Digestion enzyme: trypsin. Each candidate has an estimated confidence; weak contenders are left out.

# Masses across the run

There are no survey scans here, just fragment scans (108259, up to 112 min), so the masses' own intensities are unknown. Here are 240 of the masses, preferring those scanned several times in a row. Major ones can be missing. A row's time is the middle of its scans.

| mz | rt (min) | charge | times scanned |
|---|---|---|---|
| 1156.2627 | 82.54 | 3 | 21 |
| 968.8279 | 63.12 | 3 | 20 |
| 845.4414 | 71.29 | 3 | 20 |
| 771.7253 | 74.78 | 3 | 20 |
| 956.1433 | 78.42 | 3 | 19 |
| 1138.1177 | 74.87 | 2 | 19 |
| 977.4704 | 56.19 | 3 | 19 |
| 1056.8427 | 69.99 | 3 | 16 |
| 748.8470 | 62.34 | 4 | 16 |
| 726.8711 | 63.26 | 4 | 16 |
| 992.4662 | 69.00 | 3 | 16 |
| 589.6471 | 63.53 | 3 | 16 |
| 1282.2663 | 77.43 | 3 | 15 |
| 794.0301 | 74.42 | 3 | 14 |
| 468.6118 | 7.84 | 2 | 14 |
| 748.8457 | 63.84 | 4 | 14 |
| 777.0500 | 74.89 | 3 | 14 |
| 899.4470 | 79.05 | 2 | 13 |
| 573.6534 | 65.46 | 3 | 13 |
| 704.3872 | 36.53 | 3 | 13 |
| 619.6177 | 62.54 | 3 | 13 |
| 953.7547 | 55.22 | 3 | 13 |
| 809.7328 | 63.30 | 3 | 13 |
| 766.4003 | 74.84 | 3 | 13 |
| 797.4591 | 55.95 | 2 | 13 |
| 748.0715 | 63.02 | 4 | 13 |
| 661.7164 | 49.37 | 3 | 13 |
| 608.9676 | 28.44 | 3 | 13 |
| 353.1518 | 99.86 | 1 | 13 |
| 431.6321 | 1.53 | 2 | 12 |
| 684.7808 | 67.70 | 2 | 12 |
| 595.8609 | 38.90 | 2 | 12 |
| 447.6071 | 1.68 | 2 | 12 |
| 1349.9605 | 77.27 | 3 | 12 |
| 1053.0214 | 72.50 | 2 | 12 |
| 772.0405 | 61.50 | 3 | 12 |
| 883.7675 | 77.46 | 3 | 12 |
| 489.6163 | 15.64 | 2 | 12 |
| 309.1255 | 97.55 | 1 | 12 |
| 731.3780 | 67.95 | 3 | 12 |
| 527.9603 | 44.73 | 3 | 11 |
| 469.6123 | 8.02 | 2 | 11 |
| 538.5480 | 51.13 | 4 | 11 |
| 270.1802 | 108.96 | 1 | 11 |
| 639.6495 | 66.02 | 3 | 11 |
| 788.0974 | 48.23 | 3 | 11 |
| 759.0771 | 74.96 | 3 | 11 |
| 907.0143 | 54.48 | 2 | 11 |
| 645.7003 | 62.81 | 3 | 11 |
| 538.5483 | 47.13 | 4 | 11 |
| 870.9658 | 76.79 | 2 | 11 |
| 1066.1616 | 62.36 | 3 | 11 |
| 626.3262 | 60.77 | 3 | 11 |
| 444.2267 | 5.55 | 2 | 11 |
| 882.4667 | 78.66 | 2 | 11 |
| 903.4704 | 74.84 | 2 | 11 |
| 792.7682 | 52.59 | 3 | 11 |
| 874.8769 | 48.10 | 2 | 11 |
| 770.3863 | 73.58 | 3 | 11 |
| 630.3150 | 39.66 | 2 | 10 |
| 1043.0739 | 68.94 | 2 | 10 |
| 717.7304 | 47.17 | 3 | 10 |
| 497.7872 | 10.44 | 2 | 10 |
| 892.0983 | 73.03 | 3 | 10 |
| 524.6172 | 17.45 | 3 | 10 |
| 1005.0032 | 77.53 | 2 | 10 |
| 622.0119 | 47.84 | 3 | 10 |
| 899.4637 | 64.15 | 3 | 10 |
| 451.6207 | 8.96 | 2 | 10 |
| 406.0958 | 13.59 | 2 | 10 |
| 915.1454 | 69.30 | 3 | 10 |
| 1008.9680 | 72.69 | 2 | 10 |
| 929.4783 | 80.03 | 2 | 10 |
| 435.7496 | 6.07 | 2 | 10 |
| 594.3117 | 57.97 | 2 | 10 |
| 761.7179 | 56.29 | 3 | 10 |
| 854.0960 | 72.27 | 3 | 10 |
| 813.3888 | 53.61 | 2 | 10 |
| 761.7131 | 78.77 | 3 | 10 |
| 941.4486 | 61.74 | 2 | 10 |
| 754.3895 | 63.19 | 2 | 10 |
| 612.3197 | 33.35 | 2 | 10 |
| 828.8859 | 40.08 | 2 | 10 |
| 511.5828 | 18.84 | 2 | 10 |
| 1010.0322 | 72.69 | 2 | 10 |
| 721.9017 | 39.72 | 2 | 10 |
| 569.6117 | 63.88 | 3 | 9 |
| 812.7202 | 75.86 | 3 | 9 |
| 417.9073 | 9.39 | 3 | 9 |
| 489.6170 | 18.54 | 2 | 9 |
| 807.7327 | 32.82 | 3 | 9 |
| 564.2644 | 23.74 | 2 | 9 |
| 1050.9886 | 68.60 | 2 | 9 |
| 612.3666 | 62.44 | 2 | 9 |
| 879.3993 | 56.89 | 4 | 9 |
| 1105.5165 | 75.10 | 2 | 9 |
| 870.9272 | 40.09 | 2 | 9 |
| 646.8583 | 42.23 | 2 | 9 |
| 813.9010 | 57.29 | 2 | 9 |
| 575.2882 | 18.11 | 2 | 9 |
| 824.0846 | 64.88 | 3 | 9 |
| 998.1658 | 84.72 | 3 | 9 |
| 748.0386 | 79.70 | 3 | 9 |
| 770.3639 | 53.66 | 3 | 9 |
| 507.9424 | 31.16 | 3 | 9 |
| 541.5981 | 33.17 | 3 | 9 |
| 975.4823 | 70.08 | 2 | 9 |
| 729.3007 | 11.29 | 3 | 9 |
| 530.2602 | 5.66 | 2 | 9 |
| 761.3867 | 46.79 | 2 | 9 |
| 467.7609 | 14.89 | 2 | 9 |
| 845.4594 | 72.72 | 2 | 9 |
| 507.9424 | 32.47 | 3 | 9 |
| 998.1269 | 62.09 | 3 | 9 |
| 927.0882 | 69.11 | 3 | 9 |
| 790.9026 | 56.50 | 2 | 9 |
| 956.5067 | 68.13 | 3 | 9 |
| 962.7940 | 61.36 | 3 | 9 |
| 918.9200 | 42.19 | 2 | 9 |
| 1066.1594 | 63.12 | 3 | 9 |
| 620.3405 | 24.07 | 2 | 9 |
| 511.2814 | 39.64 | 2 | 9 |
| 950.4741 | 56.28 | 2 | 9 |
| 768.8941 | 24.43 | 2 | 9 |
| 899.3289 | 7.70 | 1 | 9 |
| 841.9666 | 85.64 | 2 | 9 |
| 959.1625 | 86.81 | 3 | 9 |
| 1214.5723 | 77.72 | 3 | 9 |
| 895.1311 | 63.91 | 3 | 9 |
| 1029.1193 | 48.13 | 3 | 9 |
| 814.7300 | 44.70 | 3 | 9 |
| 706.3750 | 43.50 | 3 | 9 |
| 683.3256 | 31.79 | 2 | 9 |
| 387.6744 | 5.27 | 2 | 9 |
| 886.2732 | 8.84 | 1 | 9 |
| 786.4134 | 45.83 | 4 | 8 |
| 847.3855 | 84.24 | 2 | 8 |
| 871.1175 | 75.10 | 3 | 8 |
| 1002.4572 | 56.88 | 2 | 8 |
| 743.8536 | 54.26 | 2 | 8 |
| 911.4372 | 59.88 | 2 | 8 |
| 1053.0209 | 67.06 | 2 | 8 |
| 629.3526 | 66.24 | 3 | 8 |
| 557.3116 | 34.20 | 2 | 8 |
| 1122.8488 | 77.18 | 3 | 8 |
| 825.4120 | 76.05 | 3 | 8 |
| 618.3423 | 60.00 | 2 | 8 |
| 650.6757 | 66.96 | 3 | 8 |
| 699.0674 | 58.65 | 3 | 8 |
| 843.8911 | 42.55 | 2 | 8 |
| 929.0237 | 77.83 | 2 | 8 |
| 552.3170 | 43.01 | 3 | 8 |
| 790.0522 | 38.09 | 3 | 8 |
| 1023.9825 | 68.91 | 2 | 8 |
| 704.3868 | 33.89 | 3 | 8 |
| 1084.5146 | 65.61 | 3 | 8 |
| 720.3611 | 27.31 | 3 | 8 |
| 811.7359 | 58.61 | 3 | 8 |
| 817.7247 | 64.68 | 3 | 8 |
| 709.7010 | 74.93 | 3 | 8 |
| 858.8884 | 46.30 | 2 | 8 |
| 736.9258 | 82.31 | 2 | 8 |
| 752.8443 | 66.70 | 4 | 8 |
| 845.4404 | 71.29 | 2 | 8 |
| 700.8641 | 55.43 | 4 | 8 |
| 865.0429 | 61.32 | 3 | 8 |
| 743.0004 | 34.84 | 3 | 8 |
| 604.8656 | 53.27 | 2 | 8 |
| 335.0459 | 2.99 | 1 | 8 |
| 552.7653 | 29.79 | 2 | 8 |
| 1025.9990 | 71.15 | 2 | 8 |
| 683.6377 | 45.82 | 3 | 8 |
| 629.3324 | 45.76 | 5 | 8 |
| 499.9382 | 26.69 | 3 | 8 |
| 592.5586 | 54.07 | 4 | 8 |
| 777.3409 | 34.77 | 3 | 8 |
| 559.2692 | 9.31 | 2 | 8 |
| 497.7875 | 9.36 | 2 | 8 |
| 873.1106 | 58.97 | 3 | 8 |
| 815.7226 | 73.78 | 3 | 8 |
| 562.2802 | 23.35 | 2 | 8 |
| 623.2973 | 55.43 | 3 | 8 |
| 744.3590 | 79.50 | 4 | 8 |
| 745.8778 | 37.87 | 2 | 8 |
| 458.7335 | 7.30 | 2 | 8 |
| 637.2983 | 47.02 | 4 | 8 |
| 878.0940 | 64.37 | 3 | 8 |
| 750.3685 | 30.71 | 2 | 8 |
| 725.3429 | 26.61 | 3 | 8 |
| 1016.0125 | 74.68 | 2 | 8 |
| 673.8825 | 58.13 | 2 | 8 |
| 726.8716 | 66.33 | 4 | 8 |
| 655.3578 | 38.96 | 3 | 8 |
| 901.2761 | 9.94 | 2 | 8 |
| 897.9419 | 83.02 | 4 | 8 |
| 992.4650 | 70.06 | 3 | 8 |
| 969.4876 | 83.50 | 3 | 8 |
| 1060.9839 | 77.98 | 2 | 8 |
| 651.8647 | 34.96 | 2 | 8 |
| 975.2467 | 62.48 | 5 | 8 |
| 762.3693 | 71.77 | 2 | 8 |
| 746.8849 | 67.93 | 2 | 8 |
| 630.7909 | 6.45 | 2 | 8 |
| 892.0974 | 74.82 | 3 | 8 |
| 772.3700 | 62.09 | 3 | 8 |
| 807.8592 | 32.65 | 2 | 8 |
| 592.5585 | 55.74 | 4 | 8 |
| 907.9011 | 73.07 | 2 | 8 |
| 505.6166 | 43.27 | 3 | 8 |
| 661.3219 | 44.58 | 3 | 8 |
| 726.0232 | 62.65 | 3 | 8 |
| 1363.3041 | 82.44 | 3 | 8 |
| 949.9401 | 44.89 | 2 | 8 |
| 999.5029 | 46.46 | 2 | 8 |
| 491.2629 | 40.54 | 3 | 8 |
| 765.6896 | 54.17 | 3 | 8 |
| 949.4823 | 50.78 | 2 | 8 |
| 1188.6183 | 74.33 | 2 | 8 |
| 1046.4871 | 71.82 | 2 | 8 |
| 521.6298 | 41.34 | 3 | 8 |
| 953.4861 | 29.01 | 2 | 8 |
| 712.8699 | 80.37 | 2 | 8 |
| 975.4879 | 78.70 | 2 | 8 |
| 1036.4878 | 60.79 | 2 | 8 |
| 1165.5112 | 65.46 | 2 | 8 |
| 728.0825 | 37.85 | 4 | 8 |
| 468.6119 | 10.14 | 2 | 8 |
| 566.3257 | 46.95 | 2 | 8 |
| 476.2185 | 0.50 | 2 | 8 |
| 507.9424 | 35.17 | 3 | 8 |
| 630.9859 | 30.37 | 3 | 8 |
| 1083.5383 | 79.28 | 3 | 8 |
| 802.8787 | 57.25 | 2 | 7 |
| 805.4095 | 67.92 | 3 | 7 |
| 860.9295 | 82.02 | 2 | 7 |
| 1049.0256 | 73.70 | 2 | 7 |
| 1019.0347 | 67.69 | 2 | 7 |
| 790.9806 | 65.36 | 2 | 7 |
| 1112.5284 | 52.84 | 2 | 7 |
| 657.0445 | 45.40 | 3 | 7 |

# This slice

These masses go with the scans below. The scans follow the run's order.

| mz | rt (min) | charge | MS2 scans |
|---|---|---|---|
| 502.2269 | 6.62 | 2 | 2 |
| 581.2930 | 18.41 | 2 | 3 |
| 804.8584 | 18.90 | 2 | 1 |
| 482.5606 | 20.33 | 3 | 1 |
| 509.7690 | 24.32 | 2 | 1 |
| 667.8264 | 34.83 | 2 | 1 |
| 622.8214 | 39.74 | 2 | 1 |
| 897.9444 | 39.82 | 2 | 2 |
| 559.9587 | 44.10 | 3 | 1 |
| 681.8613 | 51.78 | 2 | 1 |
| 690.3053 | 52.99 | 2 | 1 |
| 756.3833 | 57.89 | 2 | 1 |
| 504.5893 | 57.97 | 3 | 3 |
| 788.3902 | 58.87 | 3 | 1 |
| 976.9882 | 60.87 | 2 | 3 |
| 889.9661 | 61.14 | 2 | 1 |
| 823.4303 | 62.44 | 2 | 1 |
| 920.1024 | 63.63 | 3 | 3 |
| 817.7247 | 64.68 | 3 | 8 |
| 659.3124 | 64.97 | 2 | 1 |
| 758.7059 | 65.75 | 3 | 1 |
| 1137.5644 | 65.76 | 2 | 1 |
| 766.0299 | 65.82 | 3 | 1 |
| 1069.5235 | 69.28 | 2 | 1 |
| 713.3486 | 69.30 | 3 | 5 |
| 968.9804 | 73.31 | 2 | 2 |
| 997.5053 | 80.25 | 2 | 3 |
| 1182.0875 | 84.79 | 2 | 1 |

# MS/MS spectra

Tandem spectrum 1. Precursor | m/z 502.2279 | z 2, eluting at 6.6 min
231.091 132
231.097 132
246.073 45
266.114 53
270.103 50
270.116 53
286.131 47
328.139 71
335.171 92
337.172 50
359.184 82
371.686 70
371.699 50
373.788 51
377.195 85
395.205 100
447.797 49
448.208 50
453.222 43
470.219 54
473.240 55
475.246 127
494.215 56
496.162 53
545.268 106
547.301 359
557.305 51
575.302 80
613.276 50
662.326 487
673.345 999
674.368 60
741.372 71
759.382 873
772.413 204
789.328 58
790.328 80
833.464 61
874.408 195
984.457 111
Fragment assignments: y7-NH3^2+ 371.686, b5-H2O 496.162, y5 547.301, y6 662.326, y7-H2O 741.372, y7 759.382, y8 874.408
Candidate: EDPDGIETK
Est. probability: 0.98

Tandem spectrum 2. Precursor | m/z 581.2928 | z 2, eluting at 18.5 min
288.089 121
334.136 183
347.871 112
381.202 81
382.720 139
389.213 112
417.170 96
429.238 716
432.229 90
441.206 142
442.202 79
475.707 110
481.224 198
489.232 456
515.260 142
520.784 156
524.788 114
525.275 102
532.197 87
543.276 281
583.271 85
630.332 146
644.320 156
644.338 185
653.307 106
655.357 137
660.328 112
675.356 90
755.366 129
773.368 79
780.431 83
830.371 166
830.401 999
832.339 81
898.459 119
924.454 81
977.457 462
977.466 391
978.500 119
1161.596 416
Fragment assignments: none made
Candidate: no confident match

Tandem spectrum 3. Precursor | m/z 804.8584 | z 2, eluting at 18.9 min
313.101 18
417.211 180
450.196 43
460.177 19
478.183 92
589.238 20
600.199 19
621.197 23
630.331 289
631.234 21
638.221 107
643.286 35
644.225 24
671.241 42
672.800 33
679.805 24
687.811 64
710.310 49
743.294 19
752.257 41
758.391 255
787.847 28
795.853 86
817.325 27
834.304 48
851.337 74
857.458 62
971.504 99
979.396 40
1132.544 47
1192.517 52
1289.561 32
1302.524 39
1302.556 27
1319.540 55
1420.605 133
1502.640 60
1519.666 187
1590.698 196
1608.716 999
Fragment assignments: y4 417.211, a4 450.196, b4-H2O 460.177, b4 478.183, b5-NH3 621.197, y6 630.331, b5 638.221, y12^2+ 687.811, b6 752.257, y7 758.391, parent-H2O^2+ 795.853, b7-NH3 834.304, b7 851.337, y8 857.458, y9 971.504, b8 979.396, b10 1192.517, b11 1289.561, b12 1420.605, b13-NH3 1502.640, b13 1519.666, parent 1608.716
Candidate: YANEC[Carbamidomethyl]NVQGRPMVA
Est. probability: 0.99

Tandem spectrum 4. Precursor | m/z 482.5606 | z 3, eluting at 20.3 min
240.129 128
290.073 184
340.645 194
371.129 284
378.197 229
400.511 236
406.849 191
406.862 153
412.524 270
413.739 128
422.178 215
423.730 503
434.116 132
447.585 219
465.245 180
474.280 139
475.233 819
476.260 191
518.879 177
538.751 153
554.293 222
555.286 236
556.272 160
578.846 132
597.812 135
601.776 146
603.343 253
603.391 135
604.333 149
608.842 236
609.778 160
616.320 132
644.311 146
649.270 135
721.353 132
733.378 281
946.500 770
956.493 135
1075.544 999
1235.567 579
Fragment assignments: b3 371.129, y7-NH3^2+ 465.245, y3 475.233, y9-NH3^2+ 609.778, y7 946.500, y8 1075.544, y9 1235.567
Candidate: [Gln->pyro-Glu]-QVC[Carbamidomethyl]ETLEKHYR
Est. probability: 0.95

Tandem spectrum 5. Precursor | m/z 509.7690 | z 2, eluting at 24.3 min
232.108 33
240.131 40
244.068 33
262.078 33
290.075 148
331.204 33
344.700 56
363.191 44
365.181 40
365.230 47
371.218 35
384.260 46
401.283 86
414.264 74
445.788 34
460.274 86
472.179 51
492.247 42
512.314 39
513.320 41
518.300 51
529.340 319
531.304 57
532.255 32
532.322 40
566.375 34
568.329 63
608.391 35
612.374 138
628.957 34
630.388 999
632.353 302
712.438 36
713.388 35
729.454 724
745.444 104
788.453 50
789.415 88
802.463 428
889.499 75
Fragment assignments: b2 290.075, y6^2+ 365.230, y3-NH3 384.260, y3 401.283, b4-H2O 472.179, y4-NH3 512.314, y4 529.340, y5-H2O 612.374, y5 630.388, y6 729.454
Candidate: EC[Carbamidomethyl]VTQIIR
Est. probability: 0.99

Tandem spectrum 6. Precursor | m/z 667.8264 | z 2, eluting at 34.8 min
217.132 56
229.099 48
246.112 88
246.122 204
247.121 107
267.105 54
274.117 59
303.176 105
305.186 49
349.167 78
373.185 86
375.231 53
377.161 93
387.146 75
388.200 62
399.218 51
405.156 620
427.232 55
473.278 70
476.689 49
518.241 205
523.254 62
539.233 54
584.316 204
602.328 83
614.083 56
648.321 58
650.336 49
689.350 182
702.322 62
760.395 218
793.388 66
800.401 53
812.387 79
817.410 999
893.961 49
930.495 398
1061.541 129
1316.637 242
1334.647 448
Fragment assignments: a2 246.122, b2 274.117, y2 303.176, int MLGA 373.185, a3 377.161, b3-H2O 387.146, b3 405.156, y4 473.278, b4 518.241, y5-H2O 584.316, y5 602.328, y6 689.350, y7 760.395, y8-NH3 800.401, y8 817.410, y9 930.495, y10 1061.541, parent 1334.647
Candidate: C[Carbamidomethyl]IMLGASEGLQR
Est. probability: 0.99

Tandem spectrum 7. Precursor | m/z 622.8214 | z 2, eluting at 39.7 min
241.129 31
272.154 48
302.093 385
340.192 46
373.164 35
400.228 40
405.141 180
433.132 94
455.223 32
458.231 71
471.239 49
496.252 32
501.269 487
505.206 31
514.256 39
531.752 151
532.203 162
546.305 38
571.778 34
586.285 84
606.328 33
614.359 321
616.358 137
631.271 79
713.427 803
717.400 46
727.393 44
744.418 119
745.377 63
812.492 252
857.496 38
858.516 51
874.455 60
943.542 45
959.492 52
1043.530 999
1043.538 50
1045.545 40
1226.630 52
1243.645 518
Fragment assignments: b3 302.093, y4 400.228, a4 405.141, b4 433.132, y5 501.269, b5 532.203, y6 614.359, b6 631.271, y7 713.427, y8 812.492, y9 943.542
Candidate: DADMVVITAGPR
Est. probability: 0.90

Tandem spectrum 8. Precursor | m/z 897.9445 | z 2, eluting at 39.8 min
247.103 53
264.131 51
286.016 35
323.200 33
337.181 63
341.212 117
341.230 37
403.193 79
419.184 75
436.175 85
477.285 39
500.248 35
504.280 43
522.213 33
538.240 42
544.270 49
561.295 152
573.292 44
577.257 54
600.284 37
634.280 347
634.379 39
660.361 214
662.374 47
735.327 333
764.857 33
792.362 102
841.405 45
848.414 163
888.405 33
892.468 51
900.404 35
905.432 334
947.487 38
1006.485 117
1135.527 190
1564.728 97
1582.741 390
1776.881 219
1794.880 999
Fragment assignments: b3 341.212, b4 504.280, b5-NH3 544.270, b5 561.295, y5 634.280, b6 660.361, y6 735.327, y15^2+ 841.405, y7 848.414, y8-NH3 888.405, y8 905.432, b9 947.487, y9 1006.485, y10 1135.527, y14-H2O 1564.728, y14 1582.741, parent 1794.880
Candidate: LVQYGVETGLTPTC[Carbamidomethyl]EK
Est. probability: 0.99

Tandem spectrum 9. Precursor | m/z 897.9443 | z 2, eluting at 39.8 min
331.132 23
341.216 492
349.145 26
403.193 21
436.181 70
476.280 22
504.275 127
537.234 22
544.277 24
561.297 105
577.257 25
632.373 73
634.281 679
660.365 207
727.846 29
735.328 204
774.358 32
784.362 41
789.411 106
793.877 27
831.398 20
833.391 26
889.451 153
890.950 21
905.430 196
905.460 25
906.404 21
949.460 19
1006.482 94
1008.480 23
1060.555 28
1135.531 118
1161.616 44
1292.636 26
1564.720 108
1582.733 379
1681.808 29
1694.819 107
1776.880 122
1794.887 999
Same precursor as scan 8 and at about the same time. The peaks in common include that scan's b5, b6, y5, y6, y8, y9, y10 and y14.
Fragment assignments: b3 341.216, y3 436.181, a4 476.280, b4 504.275, y4 537.234, b5-NH3 544.277, b5 561.297, a6 632.373, y5 634.281, b6 660.365, y13^2+ 727.846, y6 735.328, b7 789.411, y7-NH3 831.398, parent-NH3^2+ 889.451, y8 905.430, y9 1006.482, b10 1060.555, y10 1135.531, b11 1161.616, y14-H2O 1564.720, y14 1582.733, y15 1681.808, parent 1794.887
Candidate: LVQYGVETGLTPTC[Carbamidomethyl]EK
Est. probability: 0.99

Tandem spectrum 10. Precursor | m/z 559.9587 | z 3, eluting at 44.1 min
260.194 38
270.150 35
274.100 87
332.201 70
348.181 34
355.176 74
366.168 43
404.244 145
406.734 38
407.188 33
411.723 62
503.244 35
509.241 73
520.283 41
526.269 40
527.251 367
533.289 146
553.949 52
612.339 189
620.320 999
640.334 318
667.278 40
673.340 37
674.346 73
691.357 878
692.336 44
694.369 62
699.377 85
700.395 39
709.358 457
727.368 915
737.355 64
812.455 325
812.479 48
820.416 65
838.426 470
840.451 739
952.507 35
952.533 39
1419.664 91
Fragment assignments: y2 260.194, int GES 274.100, y4 404.244, b8-H2O^2+ 411.723, b5-H2O 509.241, b5 527.251, y5 533.289, a6 612.339, y6 620.320, b6 640.334, y7-H2O 673.340, y7 691.357, a7 699.377, b7-H2O 709.358, b7 727.368, a8 812.455, y8-H2O 820.416, y8 838.426, b8 840.451
Candidate: RPGESLSLFASEGSLK
Est. probability: 0.99

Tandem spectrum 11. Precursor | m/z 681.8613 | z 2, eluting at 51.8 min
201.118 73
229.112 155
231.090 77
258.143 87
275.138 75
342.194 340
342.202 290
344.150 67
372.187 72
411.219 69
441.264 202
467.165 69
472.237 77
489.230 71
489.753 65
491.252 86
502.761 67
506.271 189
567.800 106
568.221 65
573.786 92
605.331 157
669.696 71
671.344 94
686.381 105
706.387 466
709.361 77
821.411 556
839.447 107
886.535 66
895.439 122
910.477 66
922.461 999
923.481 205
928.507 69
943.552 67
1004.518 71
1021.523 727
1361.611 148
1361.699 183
Fragment assignments: b3 342.202, b4 441.264, y9-NH3^2+ 502.761, y4 506.271, y5 605.331, y6 706.387, y7 821.411, b8-H2O 839.447, y8 922.461, y9-NH3 1004.518, y9 1021.523
Candidate: DLIVTDTVYAPR
Est. probability: 0.99

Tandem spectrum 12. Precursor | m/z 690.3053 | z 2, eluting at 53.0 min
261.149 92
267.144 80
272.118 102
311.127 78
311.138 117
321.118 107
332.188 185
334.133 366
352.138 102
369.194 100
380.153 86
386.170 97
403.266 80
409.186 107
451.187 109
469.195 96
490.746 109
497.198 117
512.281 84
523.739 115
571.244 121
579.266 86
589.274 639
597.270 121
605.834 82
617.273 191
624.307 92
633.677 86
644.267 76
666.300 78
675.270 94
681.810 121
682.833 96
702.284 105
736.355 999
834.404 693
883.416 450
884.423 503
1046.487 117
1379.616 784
Fragment assignments: b3 334.133, y3 369.194, b4 497.198, y8^2+ 523.739, y5 589.274, y9^2+ 597.270, b5 644.267, parent-NH3^2+ 681.810, y6 736.355, y7 883.416, y7 iso1 884.423, y8 1046.487
Candidate: ADFYFFGYGHR
Est. probability: 0.99

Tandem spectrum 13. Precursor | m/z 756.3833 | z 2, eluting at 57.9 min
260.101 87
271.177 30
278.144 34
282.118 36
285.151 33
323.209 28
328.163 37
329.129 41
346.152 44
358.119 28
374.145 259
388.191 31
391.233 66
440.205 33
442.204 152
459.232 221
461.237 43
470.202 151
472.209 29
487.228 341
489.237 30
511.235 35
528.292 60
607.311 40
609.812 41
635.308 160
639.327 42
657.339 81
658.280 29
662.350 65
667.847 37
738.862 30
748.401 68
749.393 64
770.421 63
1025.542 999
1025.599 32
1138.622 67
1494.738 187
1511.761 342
Fragment assignments: b3 260.101, a4 346.152, b4 374.145, y3 391.233, a5 459.232, b5-NH3 470.202, b5 487.228, y4 528.292, int PGTIEH 635.308, y5-H2O 639.327, y5 657.339, y12^2+ 662.350, y6 770.421, y9 1025.542, y10 1138.622, parent 1511.761
Candidate: GMANLPGTIEHLMK
Est. probability: 0.99

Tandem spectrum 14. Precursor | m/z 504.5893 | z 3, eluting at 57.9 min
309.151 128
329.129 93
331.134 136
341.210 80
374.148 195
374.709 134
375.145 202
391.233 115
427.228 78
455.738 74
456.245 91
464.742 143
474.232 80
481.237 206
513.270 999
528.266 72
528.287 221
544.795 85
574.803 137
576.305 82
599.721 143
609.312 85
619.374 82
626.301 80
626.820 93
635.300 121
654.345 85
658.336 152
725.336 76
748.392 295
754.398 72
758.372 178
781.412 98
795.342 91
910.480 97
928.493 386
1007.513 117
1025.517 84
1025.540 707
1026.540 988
Same neutral mass as scan 13, at another charge and at about the same time. Recurring here: scan 13's b4, y3, y4 and y9.
Fragment assignments: b4 374.148, y3 391.233, y7-H2O^2+ 427.228, y8-H2O^2+ 455.738, y8-NH3^2+ 456.245, y8^2+ 464.742, int TIEH 481.237, y9^2+ 513.270, y4 528.287, b12-NH3^2+ 609.312, b8-NH3 725.336, y8-H2O 910.480, y8 928.493, y9-H2O 1007.513, y9 1025.540
Candidate: GMANLPGTIEHLMK
Est. probability: 0.90

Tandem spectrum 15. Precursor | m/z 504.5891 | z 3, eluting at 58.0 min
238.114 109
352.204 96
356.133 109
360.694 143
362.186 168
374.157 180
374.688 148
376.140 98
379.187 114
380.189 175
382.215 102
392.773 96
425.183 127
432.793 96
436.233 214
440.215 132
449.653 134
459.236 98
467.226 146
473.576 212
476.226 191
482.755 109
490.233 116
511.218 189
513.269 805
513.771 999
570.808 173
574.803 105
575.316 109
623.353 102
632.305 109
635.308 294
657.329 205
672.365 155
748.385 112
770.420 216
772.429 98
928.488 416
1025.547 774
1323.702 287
The same precursor as scan 14 and at about the same time. Shared peaks include that scan's y8, y9 and y9^2+.
Fragment assignments: b4-H2O 356.133, int IEH 380.189, y7^2+ 436.233, y9^2+ 513.269, y9^2+ iso1 513.771, int PGTIEH 635.308, y5 657.329, y6 770.420, y8 928.488, y9 1025.547, y12 1323.702
Candidate: GMANLPGTIEHLMK
Est. probability: 0.90

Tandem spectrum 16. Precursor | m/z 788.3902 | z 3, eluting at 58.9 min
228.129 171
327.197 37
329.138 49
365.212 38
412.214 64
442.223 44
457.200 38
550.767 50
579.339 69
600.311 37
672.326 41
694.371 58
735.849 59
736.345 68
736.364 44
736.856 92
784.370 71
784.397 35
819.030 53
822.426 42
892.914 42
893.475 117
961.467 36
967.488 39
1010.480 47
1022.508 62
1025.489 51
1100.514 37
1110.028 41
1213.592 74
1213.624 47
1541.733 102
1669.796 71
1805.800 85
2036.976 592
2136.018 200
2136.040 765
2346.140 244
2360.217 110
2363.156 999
Fragment assignments: b2 228.129, b3 327.197, y3 365.212, int ALQE 442.223, int QEAQ 457.200, y5 579.339, y6 694.371, y7 822.426, y8 893.475, y19-NH3^2+ 1010.480, y9 1022.508, b11 1100.514, b12 1213.592, b15 1541.733, b16 1669.796, y19 2036.976, y20 2136.040, parent 2363.156
Candidate: NIVNGTSVEDALQEAQDTLAFK
Est. probability: 0.90

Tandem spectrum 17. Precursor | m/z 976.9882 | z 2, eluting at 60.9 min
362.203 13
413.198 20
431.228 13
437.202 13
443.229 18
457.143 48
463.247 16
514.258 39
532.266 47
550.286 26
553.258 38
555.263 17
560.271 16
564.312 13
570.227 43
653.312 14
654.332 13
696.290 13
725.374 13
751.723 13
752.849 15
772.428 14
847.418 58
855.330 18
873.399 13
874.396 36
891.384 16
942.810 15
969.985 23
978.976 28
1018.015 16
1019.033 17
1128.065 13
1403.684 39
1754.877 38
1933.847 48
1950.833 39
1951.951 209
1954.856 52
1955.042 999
Fragment assignments: b3 362.203, b4 463.247, b5-H2O 532.266, b5 550.286, y9-NH3^2+ 553.258, y4 564.312, y7 847.418, y12 1403.684
Candidate: FITTSPIAQM[Oxidation]PDAEFIR
Est. probability: 0.90

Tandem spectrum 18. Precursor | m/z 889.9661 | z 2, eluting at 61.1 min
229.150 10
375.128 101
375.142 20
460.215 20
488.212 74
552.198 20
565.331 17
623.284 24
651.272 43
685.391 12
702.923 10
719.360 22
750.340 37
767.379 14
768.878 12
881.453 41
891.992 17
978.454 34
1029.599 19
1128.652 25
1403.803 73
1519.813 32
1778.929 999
Fragment assignments: y2-NH3 229.150, b3 375.128, a4 460.215, b4 488.212, b5 651.272, y6-NH3 685.391, b6 750.340, b13^2+ 767.379, parent-NH3^2+ 881.453, b8 978.454, y9 1029.599, y10 1128.652, y13 1519.813, parent 1778.929
Candidate: C[Carbamidomethyl]VDLYVDLVKNN[Deamidated]VVK
Est. probability: 0.45
Next best: C[Carbamidomethyl]VDLYVDLVKN[Deamidated]NVVK [0.45]

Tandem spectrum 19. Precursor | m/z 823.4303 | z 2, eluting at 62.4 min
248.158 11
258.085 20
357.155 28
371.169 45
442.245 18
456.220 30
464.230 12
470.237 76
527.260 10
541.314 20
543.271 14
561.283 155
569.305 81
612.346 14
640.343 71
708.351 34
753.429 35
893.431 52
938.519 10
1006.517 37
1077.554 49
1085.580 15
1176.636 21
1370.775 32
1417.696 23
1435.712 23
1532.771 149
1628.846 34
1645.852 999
Fragment assignments: y2 248.158, int PC[Carbamidomethyl]V 357.155, b3 371.169, a4 442.245, y4 464.230, b4 470.237, int PC[Carbamidomethyl]VVA 527.260, a5 541.314, y5-H2O 543.271, y5 561.283, b5 569.305, a6 612.346, b6 640.343, y6 708.351, b7 753.429, y8 893.431, b9 938.519, y9 1006.517, y10 1077.554, b10 1085.580, y11 1176.636, y13-H2O 1417.696, y13 1435.712, y14 1532.771, parent 1645.852
Candidate: LPC[Carbamidomethyl]VVAINAFPTDTK
Est. probability: 0.99

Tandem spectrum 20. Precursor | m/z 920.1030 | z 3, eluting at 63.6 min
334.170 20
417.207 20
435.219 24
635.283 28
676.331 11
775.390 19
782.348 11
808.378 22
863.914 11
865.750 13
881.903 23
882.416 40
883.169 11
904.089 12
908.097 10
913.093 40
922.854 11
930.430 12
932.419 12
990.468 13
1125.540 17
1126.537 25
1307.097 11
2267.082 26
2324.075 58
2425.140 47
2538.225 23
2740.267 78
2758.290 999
Fragment assignments: b3 334.170, b4-H2O 417.207, b4 435.219, y5 635.283, b7-H2O 676.331, y6 782.348, b15-H2O^2+ 808.378, y23^3+ 865.750, b16^2+ 881.903, b17^2+ 932.419, y9 1125.540, y19 2267.082, y20 2324.075, y21 2425.140, y22 2538.225, parent 2758.290
Candidate: YGITGTTEIVHNPSYETLFEEETK
Est. probability: 0.90

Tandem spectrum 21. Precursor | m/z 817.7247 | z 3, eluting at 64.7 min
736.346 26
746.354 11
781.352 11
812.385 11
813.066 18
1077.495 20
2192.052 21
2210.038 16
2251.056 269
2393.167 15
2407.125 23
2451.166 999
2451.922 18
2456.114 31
Fragment assignments: none made
Candidate: unassigned

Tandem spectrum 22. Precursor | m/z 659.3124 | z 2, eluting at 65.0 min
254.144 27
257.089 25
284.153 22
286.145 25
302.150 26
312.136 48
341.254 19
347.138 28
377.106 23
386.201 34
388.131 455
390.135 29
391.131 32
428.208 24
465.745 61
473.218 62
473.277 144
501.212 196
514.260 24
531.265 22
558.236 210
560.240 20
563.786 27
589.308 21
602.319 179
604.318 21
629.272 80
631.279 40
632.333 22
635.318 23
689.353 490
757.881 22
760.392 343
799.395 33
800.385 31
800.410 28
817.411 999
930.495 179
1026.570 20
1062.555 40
Against scan 6, this peptide measures about 17.03 Da lighter. The peaks in common include scan 6's y4, y5, y6, y7, y8 and y9. Moved by the same mass: scan 6's b2 to 257.089, b3 to 388.131, b4 to 501.212.
Fragment assignments: b2 257.089, y2-NH3 286.145, int MLG 302.150, b3 388.131, int EGLQ 428.208, y9^2+ 465.745, a4 473.218, y4 473.277, b4 501.212, y10^2+ 531.265, b5 558.236, y5 602.319, b6 629.272, y6 689.353, y7 760.392, y8-H2O 799.395, y8-NH3 800.385, y8 817.411, y9 930.495
Candidate: C[Pyro-carbamidomethyl]IMLGASEGLQR
Est. probability: 0.75

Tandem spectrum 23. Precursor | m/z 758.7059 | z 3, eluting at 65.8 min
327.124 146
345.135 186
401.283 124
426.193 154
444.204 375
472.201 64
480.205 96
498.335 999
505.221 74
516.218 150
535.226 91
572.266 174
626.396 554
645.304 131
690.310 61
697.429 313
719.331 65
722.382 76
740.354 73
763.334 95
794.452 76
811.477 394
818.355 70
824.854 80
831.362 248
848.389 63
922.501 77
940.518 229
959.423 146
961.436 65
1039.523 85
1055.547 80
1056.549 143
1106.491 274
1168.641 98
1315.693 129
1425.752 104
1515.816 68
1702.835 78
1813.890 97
Fragment assignments: b4-H2O 327.124, b4 345.135, y3 401.283, b5-H2O 426.193, b5 444.204, int LDEN 472.201, y4 498.335, int QC[Carbamidomethyl]VQ 516.218, b6 572.266, y5 626.396, y6 697.429, y12^2+ 722.382, y7-NH3 794.452, y7 811.477, b8 831.362, y8-H2O 922.501, y8 940.518, b9 959.423, y9 1055.547, b10 1106.491, y10 1168.641, y11 1315.693, y12-H2O 1425.752, y14 1702.835, y15-NH3 1813.890
Candidate: ADSAVQC[Carbamidomethyl]VQFLDENAQPIIR
Est. probability: 0.99

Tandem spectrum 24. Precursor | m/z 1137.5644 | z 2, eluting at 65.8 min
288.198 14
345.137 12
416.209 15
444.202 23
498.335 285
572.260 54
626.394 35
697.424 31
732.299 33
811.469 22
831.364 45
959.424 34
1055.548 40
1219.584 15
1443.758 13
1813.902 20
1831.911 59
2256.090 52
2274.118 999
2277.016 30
Same neutral mass as scan 23, at another charge and at about the same time. Recurring here: that scan's b6, b8, b9, y4, y5, y6, y7 and y9.
Fragment assignments: y2 288.198, b4 345.137, a5 416.209, b5 444.202, y4 498.335, b6 572.260, y5 626.394, y6 697.424, b7 732.299, y7 811.469, b8 831.364, b9 959.424, y9 1055.548, b11 1219.584, y12 1443.758, y15-NH3 1813.902
Candidate: ADSAVQC[Carbamidomethyl]VQFLDENAQPIIR
Est. probability: 0.99

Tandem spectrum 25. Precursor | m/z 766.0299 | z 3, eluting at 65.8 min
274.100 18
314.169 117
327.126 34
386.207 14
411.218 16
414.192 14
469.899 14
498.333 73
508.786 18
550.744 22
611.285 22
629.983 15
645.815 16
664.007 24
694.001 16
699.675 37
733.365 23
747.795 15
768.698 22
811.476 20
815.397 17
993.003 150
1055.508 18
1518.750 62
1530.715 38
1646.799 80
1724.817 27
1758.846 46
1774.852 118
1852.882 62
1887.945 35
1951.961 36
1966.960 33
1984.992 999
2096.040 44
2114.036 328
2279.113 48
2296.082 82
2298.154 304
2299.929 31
Fragment assignments: b3 274.100, b4-H2O 327.126, y4 498.333, y12^2+ 733.365, y18^2+ 1055.508, y14 1724.817, y15 1852.882, parent 2296.082
Candidate: ADSAVQC[Carbamidomethyl]VQFLDENAQPIIR with a sodium ion in place of a proton (+21.982 Da) (unlocalised)
Est. probability: 0.40

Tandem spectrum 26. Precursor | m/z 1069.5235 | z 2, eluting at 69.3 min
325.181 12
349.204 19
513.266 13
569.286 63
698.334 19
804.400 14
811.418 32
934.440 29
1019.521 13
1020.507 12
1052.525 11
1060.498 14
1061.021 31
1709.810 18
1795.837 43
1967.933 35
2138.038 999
Fragment assignments: b4-H2O 325.181, y3 349.204, b6-H2O 513.266, y5 569.286, y6 698.334, y15^2+ 804.400, y7 811.418, y9 1019.521, parent-NH3^2+ 1061.021, y17 1795.837, y19 1967.933, parent 2138.038
Candidate: GLTASTGMDALTHAIEGYTTK
Est. probability: 0.90

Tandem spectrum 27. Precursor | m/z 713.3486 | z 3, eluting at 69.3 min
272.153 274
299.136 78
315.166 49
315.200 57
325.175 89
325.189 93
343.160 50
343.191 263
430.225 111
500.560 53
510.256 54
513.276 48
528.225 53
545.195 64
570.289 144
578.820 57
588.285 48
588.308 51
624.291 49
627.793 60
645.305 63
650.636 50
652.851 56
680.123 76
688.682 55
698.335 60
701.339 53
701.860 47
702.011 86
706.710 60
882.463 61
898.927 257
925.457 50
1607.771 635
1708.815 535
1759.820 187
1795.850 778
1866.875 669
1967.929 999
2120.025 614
Same neutral mass as scan 26, at another charge and at about the same time. Recurring here: scan 26's y6, y17 and y19.
Fragment assignments: a4 315.200, b4-H2O 325.189, b4 343.191, b5 430.225, y9^2+ 510.256, b6-H2O 513.276, b7-H2O 570.289, b7 588.308, y12^2+ 652.851, y6 698.335, b8-H2O 701.339, y13-NH3^2+ 701.860, y8 882.463, y15 1607.771, y16 1708.815, y17 1795.850, y18 1866.875, y19 1967.929
Candidate: GLTASTGMDALTHAIEGYTTK
Est. probability: 0.99

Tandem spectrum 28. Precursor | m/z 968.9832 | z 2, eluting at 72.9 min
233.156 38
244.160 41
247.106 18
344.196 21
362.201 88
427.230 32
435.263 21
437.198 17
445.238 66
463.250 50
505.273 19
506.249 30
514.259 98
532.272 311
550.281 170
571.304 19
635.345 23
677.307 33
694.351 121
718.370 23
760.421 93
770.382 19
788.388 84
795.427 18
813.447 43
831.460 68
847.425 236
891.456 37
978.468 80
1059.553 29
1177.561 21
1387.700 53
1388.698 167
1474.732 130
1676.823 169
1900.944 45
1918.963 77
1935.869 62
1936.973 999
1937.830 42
Compared with scan 17, this peptide measures about 16.01 Da lighter. Shared peaks include scan 17's b3, b4, b5 and y7. Moved by the same mass: that scan's y12 to 1387.700.
Fragment assignments: b3-H2O 344.196, b3 362.201, y3 435.263, b4-H2O 445.238, b4 463.250, b5-H2O 532.272, b5 550.281, y5 635.345, y12^2+ 694.351, b7 760.421, y14^2+ 788.388, b8-H2O 813.447, b8 831.460, y7 847.425, y8 978.468, y10 1177.561, y12 1387.700, y13 1474.732, y15 1676.823, parent 1936.973
Candidate: FITTSPIAQMPDAEFIR
Est. probability: 0.99

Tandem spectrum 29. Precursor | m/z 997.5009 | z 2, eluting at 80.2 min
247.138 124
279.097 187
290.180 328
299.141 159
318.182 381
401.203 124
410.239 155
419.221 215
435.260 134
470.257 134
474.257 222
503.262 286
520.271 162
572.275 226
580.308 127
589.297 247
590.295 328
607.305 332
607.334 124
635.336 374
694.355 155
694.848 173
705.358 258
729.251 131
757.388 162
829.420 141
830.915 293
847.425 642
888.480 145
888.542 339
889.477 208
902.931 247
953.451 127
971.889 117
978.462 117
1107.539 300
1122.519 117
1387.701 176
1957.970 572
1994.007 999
Relative to scan 28, the neutral mass is about 57.04 Da heavier. The peaks in common include that scan's y7, y8, y12 and y12^2+. Shifted by that mass: scan 28's b5 to 607.305, b8 to 888.480.
Fragment assignments: b2 318.182, int PIAQ 410.239, b3 419.221, b4 520.271, y10^2+ 589.297, b5 607.305, y12^2+ 694.355, y7-H2O 829.420, y7 847.425, b8 888.480, y8 978.462, y12 1387.701, parent 1994.007
Candidate: [Carbamidomethyl]-FITTSPIAQMPDAEFIR
Est. probability: 0.75

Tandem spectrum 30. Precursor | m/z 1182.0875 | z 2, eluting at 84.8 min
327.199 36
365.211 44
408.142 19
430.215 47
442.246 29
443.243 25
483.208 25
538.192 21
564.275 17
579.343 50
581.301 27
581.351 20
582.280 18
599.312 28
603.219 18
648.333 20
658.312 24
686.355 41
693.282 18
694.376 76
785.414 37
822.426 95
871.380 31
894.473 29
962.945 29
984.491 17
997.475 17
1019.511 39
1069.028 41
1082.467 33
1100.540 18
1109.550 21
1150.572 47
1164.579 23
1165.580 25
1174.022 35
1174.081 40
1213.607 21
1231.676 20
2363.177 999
Same neutral mass as scan 16, at another charge, but 26 min later. The peaks in common include that scan's b3, b12, y3, y5, y6 and y7.
Fragment assignments: b3 327.199, y3 365.211, y5 579.343, b6-H2O 581.301, b6-NH3 582.280, b6 599.312, b7 686.355, y6 694.376, b8 785.414, y7 822.426, b11 1100.540, y10 1150.572, b12 1213.607, parent 2363.177
Candidate: NIVNGTSVEDALQEAQDTLAFK
Est. probability: 0.90

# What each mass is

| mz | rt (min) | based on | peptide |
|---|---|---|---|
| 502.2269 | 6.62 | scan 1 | EDPDGIETK |
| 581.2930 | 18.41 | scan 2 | unassigned |
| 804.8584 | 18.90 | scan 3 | YANEC[Carbamidomethyl]NVQGRPMVA |
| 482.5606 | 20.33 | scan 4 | [Gln->pyro-Glu]-QVC[Carbamidomethyl]ETLEKHYR |
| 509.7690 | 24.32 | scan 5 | EC[Carbamidomethyl]VTQIIR |
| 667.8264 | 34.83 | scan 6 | C[Carbamidomethyl]IMLGASEGLQR |
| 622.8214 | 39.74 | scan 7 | DADMVVITAGPR |
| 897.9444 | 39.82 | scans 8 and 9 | LVQYGVETGLTPTC[Carbamidomethyl]EK |
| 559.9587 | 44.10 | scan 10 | RPGESLSLFASEGSLK |
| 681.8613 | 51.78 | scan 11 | DLIVTDTVYAPR |
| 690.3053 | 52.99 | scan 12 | ADFYFFGYGHR |
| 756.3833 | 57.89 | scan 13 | GMANLPGTIEHLMK |
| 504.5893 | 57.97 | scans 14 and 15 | GMANLPGTIEHLMK |
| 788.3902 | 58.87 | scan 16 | NIVNGTSVEDALQEAQDTLAFK |
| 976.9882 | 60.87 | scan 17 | FITTSPIAQM[Oxidation]PDAEFIR |
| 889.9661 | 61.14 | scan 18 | C[Carbamidomethyl]VDLYVDLVKNN[Deamidated]VVK (site uncertain) |
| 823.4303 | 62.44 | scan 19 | LPC[Carbamidomethyl]VVAINAFPTDTK |
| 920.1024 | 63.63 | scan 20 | YGITGTTEIVHNPSYETLFEEETK |
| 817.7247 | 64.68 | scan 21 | unassigned |
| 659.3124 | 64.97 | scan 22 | C[Pyro-carbamidomethyl]IMLGASEGLQR (uncertain) |
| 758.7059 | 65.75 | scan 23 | ADSAVQC[Carbamidomethyl]VQFLDENAQPIIR |
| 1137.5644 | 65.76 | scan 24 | ADSAVQC[Carbamidomethyl]VQFLDENAQPIIR |
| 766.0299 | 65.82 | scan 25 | ADSAVQC[Carbamidomethyl]VQFLDENAQPIIR and a sodium ion in place of a proton (+21.982 Da), position not fixed by the fragments (only a guess) |
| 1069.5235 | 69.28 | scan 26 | GLTASTGMDALTHAIEGYTTK |
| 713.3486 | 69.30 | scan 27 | GLTASTGMDALTHAIEGYTTK |
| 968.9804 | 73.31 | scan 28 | FITTSPIAQMPDAEFIR |
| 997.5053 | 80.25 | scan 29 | [Carbamidomethyl]-FITTSPIAQMPDAEFIR (uncertain) |
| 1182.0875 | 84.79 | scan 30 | NIVNGTSVEDALQEAQDTLAFK |